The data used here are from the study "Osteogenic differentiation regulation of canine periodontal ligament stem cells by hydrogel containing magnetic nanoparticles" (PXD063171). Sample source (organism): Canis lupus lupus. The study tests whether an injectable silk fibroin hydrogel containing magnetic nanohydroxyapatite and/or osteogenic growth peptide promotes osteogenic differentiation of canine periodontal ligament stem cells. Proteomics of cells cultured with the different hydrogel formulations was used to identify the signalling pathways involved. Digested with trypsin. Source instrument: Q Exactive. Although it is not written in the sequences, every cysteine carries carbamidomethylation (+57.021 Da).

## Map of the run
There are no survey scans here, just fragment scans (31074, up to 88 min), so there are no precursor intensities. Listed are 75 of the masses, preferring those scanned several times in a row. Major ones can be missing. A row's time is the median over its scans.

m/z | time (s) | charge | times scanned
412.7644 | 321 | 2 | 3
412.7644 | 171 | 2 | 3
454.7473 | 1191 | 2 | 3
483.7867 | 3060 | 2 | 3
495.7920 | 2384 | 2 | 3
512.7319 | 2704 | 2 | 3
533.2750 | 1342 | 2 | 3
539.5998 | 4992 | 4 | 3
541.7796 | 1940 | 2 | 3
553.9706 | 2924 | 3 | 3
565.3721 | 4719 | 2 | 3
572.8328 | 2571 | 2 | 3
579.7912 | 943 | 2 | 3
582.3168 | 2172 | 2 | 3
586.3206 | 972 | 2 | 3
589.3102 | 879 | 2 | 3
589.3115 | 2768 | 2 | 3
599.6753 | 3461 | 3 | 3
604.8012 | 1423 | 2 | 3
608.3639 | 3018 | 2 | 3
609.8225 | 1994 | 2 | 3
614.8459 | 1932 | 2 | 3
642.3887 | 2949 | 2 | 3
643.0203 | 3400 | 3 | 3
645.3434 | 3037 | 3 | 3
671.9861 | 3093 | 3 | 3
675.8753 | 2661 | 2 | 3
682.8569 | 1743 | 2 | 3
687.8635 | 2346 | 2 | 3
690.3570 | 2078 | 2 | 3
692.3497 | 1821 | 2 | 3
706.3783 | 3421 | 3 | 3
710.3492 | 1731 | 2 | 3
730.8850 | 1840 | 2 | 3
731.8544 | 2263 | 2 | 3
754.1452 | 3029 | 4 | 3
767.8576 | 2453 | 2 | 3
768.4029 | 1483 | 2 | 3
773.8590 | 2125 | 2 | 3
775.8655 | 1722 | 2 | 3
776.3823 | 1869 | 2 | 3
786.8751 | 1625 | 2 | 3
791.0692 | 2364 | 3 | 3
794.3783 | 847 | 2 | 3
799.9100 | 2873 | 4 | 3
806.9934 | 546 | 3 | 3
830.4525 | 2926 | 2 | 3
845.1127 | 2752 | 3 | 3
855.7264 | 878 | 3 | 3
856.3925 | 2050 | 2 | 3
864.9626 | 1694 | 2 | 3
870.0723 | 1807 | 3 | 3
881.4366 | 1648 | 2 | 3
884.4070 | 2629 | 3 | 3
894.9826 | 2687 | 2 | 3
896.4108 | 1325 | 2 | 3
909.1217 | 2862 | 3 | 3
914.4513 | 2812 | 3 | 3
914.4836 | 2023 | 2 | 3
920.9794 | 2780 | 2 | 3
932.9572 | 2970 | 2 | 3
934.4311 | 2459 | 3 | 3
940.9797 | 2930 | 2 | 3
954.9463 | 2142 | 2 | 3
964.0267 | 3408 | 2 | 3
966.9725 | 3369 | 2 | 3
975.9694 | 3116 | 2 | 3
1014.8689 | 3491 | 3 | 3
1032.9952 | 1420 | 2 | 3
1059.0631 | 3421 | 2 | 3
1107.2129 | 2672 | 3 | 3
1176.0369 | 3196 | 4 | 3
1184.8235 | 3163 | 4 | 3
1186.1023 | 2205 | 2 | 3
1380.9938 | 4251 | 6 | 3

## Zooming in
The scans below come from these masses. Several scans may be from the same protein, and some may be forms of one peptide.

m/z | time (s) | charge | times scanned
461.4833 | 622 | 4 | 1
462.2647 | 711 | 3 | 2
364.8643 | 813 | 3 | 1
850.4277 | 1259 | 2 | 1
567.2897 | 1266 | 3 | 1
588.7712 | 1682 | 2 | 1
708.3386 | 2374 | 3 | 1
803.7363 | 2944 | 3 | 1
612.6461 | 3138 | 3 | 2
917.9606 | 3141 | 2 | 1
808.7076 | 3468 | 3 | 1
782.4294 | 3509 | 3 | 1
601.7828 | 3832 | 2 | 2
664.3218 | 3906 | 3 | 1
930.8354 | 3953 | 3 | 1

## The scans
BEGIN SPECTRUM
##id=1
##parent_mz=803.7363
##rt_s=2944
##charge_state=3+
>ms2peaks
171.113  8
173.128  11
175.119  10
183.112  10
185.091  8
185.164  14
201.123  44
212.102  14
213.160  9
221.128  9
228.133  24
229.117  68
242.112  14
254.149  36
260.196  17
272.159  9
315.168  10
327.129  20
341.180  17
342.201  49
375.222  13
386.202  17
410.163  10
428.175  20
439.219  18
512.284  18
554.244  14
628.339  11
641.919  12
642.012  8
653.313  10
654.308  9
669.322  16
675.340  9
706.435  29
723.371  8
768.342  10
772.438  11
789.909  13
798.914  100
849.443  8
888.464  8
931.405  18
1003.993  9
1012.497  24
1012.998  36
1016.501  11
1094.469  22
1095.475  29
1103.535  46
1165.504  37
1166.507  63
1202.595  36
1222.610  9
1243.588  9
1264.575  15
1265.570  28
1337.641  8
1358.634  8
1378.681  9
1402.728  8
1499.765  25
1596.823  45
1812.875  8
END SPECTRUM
Interpreted peaks:
260.196: y2
375.222: y3
512.284: y4
772.438: y6
1016.501: y8
1103.535: y9
1202.595: y10
1402.728: y12
1499.765: y13
1596.823: y14
798.914: y14++
849.443: y15++
1812.875: y16
1012.497: y18++
272.159: b3
386.202: b4
789.909: y14-H2O++
1003.993: y18-NH3++
254.149: b3-H2O
327.129: int. PND
428.175: int. PNDT
1012.998: y18++ 13C
Sequence: ASLNPNDTPPSIVSEDFLHDLK (very high)

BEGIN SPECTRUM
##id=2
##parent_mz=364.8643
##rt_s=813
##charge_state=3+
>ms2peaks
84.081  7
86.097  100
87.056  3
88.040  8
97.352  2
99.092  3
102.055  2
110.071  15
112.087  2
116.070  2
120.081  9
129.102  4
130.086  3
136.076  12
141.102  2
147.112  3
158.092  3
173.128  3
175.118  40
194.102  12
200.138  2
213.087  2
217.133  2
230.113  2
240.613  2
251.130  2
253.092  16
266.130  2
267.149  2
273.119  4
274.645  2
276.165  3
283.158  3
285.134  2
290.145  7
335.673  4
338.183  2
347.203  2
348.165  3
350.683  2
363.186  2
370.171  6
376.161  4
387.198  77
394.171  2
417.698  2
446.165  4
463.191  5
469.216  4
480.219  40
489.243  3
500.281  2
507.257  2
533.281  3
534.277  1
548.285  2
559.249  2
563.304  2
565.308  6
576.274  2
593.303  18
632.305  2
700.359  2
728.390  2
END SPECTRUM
Interpreted peaks:
175.118: y1
290.145: y2
387.198: y3
194.102: y3++
500.281: y4
728.390: y6
480.219: b4
240.613: b4++
593.303: b5
158.092: y1-NH3
273.119: y2-NH3
370.171: y3-NH3
348.165: b3-NH3
463.191: b4-NH3
576.274: b5-NH3
87.056: a1
200.138: a2
565.308: a5
213.087: int. PD
253.092: int. HD
86.097: immonium L/I
88.040: immonium D
110.071: immonium H
112.087: immonium R-NH3
Sequence: NIHDIIPDR (very high)

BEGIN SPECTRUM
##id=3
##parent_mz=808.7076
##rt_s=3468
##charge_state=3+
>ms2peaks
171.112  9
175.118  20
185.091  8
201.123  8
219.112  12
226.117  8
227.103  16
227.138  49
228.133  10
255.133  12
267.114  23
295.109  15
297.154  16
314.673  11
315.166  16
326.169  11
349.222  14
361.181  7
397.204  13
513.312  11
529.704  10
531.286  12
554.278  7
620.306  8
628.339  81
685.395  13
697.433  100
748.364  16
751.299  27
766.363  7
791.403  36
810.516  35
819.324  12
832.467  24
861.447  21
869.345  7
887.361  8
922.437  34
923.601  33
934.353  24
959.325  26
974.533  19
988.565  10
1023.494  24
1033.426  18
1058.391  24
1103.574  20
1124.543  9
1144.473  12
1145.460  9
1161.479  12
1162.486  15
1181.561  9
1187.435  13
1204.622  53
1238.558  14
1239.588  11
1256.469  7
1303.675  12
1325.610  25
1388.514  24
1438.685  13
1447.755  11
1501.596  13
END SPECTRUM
Interpreted peaks:
397.204: y3
819.324: y6
934.353: y7
1033.426: y8
1161.479: y9
295.109: b2
267.114: a2
1162.486: y9 13C
Sequence: YMAPEVLDETIQVDCFDSYK isolated at M+1 (high)

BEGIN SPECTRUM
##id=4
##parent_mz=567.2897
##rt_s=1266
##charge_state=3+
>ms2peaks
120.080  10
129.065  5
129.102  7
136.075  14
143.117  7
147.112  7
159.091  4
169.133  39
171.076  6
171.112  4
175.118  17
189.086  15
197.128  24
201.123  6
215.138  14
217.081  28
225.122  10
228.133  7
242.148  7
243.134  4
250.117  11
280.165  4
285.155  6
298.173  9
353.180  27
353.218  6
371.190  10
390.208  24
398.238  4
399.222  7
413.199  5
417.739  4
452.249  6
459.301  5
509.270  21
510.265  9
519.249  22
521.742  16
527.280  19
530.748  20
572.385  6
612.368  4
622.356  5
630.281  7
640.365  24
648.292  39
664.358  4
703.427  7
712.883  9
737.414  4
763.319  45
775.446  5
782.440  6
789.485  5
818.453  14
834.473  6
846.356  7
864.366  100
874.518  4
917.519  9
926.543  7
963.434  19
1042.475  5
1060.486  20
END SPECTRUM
Interpreted peaks:
175.118: y1
390.208: y3
519.249: y4
648.292: y5
763.319: y6
864.366: y7
963.434: y8
1060.486: y9
530.748: y9++
243.134: b2
371.190: b3
527.280: b5
640.365: b6
737.414: b7
630.281: y5-H2O
846.356: y7-H2O
1042.475: y9-H2O
521.742: y9-H2O++
225.122: b2-H2O
353.180: b3-H2O
452.249: b4-H2O
509.270: b5-H2O
622.356: b6-H2O
215.138: a2
612.368: a6
143.117: int. GI-CO
169.133: int. PV-CO
171.112: int. GI
189.086: int. TD-CO
197.128: int. PV
201.123: int. VT
217.081: int. TD
228.133: int. QV
242.148: int. LQ
280.165: int. PVT-H2O
285.155: int. QVG
298.173: int. PVT
398.238: int. LQVG
413.199: int. PVTD
Sequence: ELQVGIPVTDEESQR (very high)

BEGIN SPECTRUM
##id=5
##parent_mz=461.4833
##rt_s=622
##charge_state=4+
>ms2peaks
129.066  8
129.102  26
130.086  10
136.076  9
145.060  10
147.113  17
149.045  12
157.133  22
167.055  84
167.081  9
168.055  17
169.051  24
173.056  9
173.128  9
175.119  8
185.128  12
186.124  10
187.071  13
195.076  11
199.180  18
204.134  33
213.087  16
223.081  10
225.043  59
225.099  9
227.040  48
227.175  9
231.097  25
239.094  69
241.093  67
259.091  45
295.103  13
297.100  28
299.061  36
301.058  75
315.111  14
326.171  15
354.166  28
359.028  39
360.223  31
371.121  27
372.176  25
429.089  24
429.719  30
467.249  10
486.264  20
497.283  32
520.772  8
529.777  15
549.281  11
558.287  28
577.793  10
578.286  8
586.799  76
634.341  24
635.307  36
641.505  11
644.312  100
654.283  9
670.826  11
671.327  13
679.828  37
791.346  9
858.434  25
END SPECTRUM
Interpreted peaks:
147.113: y1
204.134: y2
360.223: y4
497.283: y5
634.341: y6
858.434: y8
429.719: y8++
486.264: y9++
529.777: y10++
558.287: y11++
586.799: y12++
644.312: y13++
679.828: y14++
259.091: b2
372.176: b3
671.327: b6
129.102: y1-H2O
130.086: y1-NH3
186.124: y2-H2O
520.772: y10-H2O++
549.281: y11-H2O++
577.793: y12-H2O++
578.286: y12-NH3++
635.307: y13-H2O++
670.826: y14-H2O++
354.166: b3-H2O
467.249: b4-H2O
231.097: a2
145.060: int. GS
157.133: int. LA-CO
173.056: int. N[+0.9840]G
185.128: int. LA
187.071: int. AN[+0.9840]
199.180: int. IL-CO
225.099: int. SH
227.175: int. IL
Sequence: EEILAN[+0.9840]GGSLSHHHGVGK (very high)

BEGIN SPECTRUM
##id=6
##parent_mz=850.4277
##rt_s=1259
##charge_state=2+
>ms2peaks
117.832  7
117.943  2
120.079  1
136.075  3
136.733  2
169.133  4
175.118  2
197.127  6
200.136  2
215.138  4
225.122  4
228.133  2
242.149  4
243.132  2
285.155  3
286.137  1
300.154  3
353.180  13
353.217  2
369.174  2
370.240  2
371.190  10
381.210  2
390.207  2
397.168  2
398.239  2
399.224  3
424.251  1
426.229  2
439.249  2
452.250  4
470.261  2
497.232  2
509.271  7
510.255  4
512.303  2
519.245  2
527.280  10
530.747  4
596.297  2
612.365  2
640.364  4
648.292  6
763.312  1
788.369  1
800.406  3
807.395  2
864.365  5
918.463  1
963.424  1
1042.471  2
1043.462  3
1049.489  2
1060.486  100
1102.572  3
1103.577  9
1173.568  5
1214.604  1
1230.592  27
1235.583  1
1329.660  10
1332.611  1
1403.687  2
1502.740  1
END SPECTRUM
The same neutral mass as scan 4, at another charge and at about the same time. Recurring here: that scan's y3, y4, y5, y6, y7, y8, y9 and y9++.
Interpreted peaks:
175.118: y1
390.207: y3
519.245: y4
648.292: y5
763.312: y6
864.365: y7
963.424: y8
1060.486: y9
530.747: y9++
1173.568: y10
1230.592: y11
1329.660: y12
243.132: b2
371.190: b3
470.261: b4
527.280: b5
640.364: b6
1042.471: y9-H2O
1043.462: y9-NH3
225.122: b2-H2O
353.180: b3-H2O
452.250: b4-H2O
509.271: b5-H2O
510.255: b5-NH3
215.138: a2
612.365: a6
169.133: int. PV-CO
197.127: int. PV
200.136: int. QV-CO
228.133: int. QV
242.149: int. LQ
285.155: int. QVG
398.239: int. LQVG
Sequence: ELQVGIPVTDEESQR (very high)

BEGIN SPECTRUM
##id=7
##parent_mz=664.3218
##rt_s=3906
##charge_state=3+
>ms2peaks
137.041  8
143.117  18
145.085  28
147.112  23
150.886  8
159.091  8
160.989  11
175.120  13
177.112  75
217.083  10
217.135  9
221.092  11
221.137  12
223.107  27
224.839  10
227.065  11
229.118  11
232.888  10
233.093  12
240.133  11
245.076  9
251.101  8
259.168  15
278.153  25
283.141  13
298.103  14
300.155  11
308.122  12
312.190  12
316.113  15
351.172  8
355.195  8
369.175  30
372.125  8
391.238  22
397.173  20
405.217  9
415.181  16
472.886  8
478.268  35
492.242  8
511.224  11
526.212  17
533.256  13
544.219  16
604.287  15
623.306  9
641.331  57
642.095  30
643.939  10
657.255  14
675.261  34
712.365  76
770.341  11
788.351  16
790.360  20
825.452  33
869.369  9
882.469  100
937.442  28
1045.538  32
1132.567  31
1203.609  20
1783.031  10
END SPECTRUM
Interpreted peaks:
147.112: y1
278.153: y2
391.238: y3
478.268: y4
641.331: y5
712.365: y6
825.452: y7
882.469: y8
1045.538: y9
1132.567: y10
1203.609: y11
245.076: b2
316.113: b3
415.181: b4
544.219: b5
675.261: b6
788.351: b7
227.065: b2-H2O
298.103: b3-H2O
397.173: b4-H2O
526.212: b5-H2O
657.255: b6-H2O
770.341: b7-H2O
217.083: a2
221.092: int. YG
223.107: int. SY-CO
229.118: int. VE
233.093: int. SY-H2O
251.101: int. SY
300.155: int. AVE
308.122: int. SYG
Sequence: EDAVEMLASYGLAYSLMK (very high)

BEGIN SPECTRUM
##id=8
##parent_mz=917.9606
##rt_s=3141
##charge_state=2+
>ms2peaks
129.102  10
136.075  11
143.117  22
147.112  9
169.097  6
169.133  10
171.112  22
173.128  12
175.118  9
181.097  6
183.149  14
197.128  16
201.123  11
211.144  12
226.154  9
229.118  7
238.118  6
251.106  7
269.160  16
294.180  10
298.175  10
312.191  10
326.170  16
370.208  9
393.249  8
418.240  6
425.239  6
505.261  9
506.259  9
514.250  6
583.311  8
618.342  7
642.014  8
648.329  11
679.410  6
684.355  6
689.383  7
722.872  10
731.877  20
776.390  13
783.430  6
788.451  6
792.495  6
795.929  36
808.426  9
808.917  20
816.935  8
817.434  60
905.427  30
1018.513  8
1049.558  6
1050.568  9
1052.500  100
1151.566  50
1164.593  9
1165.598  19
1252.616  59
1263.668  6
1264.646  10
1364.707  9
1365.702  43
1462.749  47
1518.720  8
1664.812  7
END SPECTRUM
Interpreted peaks:
175.118: y1
418.240: y4
648.329: y6
776.390: y7
905.427: y8
1052.500: y9
1151.566: y10
1252.616: y11
1365.702: y12
1462.749: y13
731.877: y13++
1664.812: y15
171.112: b2
583.311: b6
684.355: b7
783.430: b8
1518.720: b14
722.872: y13-H2O++
143.117: a2
173.128: int. IS-CO
183.149: int. PL-CO
201.123: int. IS
211.144: int. PL
294.180: int. PLT-H2O
312.191: int. PLT
326.170: int. DPL
Sequence: GISDPLTVFEQTETAAR (very high)

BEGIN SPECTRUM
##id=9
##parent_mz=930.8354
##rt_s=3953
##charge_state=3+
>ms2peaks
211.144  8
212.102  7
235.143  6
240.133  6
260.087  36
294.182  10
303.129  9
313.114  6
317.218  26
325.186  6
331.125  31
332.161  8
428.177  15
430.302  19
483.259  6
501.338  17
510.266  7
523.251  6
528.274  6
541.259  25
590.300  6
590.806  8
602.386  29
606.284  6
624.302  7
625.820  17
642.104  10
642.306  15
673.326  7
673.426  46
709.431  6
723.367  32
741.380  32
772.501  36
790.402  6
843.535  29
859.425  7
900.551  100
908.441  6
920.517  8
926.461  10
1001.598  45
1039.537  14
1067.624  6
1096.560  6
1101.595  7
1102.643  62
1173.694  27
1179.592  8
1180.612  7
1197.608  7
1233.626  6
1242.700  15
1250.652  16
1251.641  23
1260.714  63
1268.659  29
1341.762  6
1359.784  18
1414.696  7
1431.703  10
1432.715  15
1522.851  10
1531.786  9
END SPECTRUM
Interpreted peaks:
317.218: y3
430.302: y4
501.338: y5
602.386: y6
673.426: y7
772.501: y8
843.535: y9
900.551: y10
1001.598: y11
1102.643: y12
1173.694: y13
1260.714: y14
1359.784: y15
1522.851: y16
260.087: b3
331.125: b4
428.177: b5
541.259: b6
642.306: b7
741.380: b8
926.461: b10
1039.537: b11
1096.560: b12
1197.608: b13
1268.659: b14
1431.703: b15
1242.700: y14-H2O
1341.762: y15-H2O
313.114: b4-H2O
523.251: b6-H2O
624.302: b7-H2O
723.367: b8-H2O
908.441: b10-H2O
1179.592: b13-H2O
1250.652: b14-H2O
1414.696: b15-NH3
303.129: a4
211.144: int. PI
1432.715: b15 13C
Sequence: SGDAPITVGQLGTAYVSATTGAVATALGLK (very high)

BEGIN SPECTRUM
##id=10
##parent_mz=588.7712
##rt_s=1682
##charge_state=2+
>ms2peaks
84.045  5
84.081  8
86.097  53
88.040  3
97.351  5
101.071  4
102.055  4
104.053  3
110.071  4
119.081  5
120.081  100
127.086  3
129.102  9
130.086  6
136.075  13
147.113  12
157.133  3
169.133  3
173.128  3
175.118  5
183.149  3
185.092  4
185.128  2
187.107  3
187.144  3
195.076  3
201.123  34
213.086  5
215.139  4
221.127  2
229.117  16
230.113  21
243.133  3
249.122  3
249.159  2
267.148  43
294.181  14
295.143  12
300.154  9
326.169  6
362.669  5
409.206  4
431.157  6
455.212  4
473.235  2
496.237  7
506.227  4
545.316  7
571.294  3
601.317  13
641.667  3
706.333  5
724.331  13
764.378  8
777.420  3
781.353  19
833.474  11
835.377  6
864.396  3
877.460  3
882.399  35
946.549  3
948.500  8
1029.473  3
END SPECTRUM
Interpreted peaks:
147.113: y1
294.181: y2
409.206: y3
496.237: y4
724.331: y6
362.669: y6++
781.353: y7
882.399: y8
1029.473: y9
295.143: b2
129.102: y1-H2O
130.086: y1-NH3
864.396: y8-H2O
506.227: y9-H2O++
267.148: a2
221.127: int. FT-CO
249.122: int. FT
431.157: int. PMSD
84.081: immonium K-NH3
88.040: immonium D
104.053: immonium M
120.081: immonium F
Sequence: FFTGPMSDFK (very high)

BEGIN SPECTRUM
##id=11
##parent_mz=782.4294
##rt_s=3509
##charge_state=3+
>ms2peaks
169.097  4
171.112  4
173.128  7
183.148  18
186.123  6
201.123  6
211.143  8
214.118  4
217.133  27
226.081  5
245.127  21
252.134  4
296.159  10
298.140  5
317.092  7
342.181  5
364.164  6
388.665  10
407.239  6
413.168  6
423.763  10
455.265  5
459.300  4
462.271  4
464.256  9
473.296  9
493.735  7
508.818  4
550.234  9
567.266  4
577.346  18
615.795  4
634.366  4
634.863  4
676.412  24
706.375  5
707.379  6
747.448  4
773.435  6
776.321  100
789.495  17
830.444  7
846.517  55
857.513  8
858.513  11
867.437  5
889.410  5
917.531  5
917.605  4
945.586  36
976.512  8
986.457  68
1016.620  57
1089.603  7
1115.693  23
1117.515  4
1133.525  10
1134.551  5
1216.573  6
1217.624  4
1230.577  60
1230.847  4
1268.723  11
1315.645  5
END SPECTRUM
Interpreted peaks:
364.164: y3
776.321: y7
388.665: y7++
889.410: y8
986.457: y9
493.735: y9++
1133.525: y10
567.266: y10++
1230.577: y11
615.795: y11++
171.112: b2
407.239: b4
464.256: b5
577.346: b6
676.412: b7
789.495: b8
846.517: b9
423.763: b9++
945.586: b10
473.296: b10++
1016.620: b11
508.818: b11++
1115.693: b12
183.148: int. PI-CO
211.143: int. PI
217.133: int. PF-CO
245.127: int. PF
298.140: int. PEA
342.181: int. PFP
413.168: int. PEAD
455.265: int. PFPI
Sequence: AVVHGIVLGVAVPFPIPEADGCK (very high)

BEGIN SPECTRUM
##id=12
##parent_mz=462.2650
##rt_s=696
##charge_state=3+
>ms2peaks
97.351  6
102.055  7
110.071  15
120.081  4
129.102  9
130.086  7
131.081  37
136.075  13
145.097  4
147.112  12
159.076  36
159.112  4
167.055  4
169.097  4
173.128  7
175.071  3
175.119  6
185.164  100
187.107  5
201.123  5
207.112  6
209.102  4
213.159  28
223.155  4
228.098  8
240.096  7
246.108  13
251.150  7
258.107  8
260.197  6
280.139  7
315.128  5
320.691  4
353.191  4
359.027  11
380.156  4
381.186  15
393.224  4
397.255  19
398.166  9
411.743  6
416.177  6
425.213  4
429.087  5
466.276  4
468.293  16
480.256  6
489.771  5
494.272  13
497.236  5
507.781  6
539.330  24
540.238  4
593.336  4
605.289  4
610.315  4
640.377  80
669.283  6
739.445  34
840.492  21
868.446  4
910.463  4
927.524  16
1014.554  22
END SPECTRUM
Interpreted peaks:
147.112: y1
260.197: y2
397.255: y3
468.293: y4
539.330: y5
640.377: y6
320.691: y6++
739.445: y7
840.492: y8
927.524: y9
1014.554: y10
507.781: y10++
213.159: b2
129.102: y1-H2O
130.086: y1-NH3
411.743: y8-H2O++
185.164: a2
131.081: int. SA-CO
159.076: int. SA
159.112: int. VS-CO
169.097: int. VS-H2O
173.128: int. TV-CO
175.071: int. SS
187.107: int. VS
201.123: int. TV
209.102: int. AH
223.155: int. HI-CO
228.098: int. SAS-H2O
246.108: int. SAS
251.150: int. HI
280.139: int. AAH
381.186: int. TAAH
393.224: int. AAHI
110.071: immonium H
Sequence: LVSASSTVTAAHIK (very high)

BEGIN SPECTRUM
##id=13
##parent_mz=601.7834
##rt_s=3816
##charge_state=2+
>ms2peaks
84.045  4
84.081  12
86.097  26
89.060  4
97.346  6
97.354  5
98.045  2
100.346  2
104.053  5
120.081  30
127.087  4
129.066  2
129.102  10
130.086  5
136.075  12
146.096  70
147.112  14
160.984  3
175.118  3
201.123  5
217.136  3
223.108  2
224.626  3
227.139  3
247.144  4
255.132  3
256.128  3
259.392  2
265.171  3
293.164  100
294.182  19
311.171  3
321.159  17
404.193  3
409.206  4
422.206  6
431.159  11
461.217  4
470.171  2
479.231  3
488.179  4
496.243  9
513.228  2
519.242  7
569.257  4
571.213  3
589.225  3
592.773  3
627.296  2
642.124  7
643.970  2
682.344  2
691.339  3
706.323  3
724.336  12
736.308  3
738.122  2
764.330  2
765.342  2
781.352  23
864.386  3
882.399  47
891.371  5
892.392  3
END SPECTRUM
Compared with scan 10, the neutral mass is about 26.02 Da heavier. Shared peaks include scan 10's y1, y2, y3, y4, y6, y7 and y8. Shifted by that mass: scan 10's b2 to 321.159.
Interpreted peaks:
147.112: y1
294.182: y2
409.206: y3
496.243: y4
724.336: y6
781.352: y7
882.399: y8
321.159: b2
422.206: b3
479.231: b4
129.102: y1-H2O
130.086: y1-NH3
706.323: y6-H2O
764.330: y7-NH3
864.386: y8-H2O
404.193: b3-H2O
461.217: b4-H2O
891.371: b8-H2O
146.096: a1
293.164: a2
592.773: prec-H2O++
256.128: int. TGP
431.159: int. PMSD
84.081: immonium K-NH3
104.053: immonium M
120.081: immonium F
Sequence: [+26.0157]-FFTGPMSDFK (moderate)

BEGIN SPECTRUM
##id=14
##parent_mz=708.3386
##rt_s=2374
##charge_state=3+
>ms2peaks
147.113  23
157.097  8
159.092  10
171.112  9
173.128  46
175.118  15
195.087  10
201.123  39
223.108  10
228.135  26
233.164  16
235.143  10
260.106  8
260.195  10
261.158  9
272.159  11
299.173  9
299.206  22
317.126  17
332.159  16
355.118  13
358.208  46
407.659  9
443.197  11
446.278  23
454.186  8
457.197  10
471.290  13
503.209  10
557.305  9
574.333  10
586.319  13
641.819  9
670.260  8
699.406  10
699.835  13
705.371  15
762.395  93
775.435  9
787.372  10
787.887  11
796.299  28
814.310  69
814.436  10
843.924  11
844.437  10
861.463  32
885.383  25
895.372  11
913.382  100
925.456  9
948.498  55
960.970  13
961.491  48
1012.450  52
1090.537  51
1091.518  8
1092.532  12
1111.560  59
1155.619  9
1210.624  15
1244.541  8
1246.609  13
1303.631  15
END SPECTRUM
Interpreted peaks: none
Sequence: unknown

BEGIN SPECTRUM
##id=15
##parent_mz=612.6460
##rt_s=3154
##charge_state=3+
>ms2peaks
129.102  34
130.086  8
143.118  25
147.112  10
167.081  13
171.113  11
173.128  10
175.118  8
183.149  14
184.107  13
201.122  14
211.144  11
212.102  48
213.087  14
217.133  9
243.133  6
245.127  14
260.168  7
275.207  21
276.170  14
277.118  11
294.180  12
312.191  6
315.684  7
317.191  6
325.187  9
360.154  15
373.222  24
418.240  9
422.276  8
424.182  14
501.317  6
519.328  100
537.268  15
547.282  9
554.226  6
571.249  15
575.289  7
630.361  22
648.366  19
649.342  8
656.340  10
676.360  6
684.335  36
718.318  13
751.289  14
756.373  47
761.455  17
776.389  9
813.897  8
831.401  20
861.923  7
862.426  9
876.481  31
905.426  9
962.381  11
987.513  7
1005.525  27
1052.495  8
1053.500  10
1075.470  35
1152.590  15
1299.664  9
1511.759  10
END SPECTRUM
Interpreted peaks:
175.118: y1
317.191: y3
418.240: y4
547.282: y5
776.389: y7
905.426: y8
1052.495: y9
171.113: b2
143.118: a2
1053.500: y9 13C
Sequence: GISDPLTVFEQTETAAR isolated at M+1 (high)

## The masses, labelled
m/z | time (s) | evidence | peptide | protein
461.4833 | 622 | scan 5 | EEILAN[+0.9840]GGSLSHHHGVGK | AGPS
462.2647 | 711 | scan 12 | LVSASSTVTAAHIK | ANKH
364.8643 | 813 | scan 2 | NIHDIIPDR | ANKH
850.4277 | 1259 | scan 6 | ELQVGIPVTDEESQR | SFXN3
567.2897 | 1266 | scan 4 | ELQVGIPVTDEESQR | SFXN3
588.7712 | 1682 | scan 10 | FFTGPMSDFK | ANKH
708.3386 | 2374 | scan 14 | unassigned | -
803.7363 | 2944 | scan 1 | ASLNPNDTPPSIVSEDFLHDLK | AGPS
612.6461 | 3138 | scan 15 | GISDPLTVFEQTETAAR isolated at M+1 | AGPS
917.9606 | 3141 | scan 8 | GISDPLTVFEQTETAAR | AGPS
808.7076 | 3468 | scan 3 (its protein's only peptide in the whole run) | YMAPEVLDETIQVDCFDSYK isolated at M+1 | ACVR1 (rests on one peptide)
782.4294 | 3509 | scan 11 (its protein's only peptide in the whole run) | AVVHGIVLGVAVPFPIPEADGCK | NPC2 (rests on one peptide)
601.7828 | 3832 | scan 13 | [+26.0157]-FFTGPMSDFK (uncertain) | ANKH, if the peptide is right
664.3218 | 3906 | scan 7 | EDAVEMLASYGLAYSLMK | ANKH
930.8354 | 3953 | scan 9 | SGDAPITVGQLGTAYVSATTGAVATALGLK | SFXN3

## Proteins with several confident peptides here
- Scans 1, 5, 8 and 15: 3 peptides of Alkylglycerone-phosphate synthase (AGPS, A0A8C0SXK7). These scans cover residues 149-170 and 619-653 of its 690 residues.
- Scans 2, 7, 10 and 12: 4 peptides of ANKH inorganic pyrophosphate transport regulator (ANKH, A0A8C0STF6). These scans cover residues 43-70, 215-223 and 312-325 of its 524 residues. Scan 13 may belong here too.
- Scans 4, 6 and 9: 2 peptides of Sidoreflexin (SFXN3, A0A8C0NGZ0). These scans cover residues 140-169 and 203-217 of its 325 residues.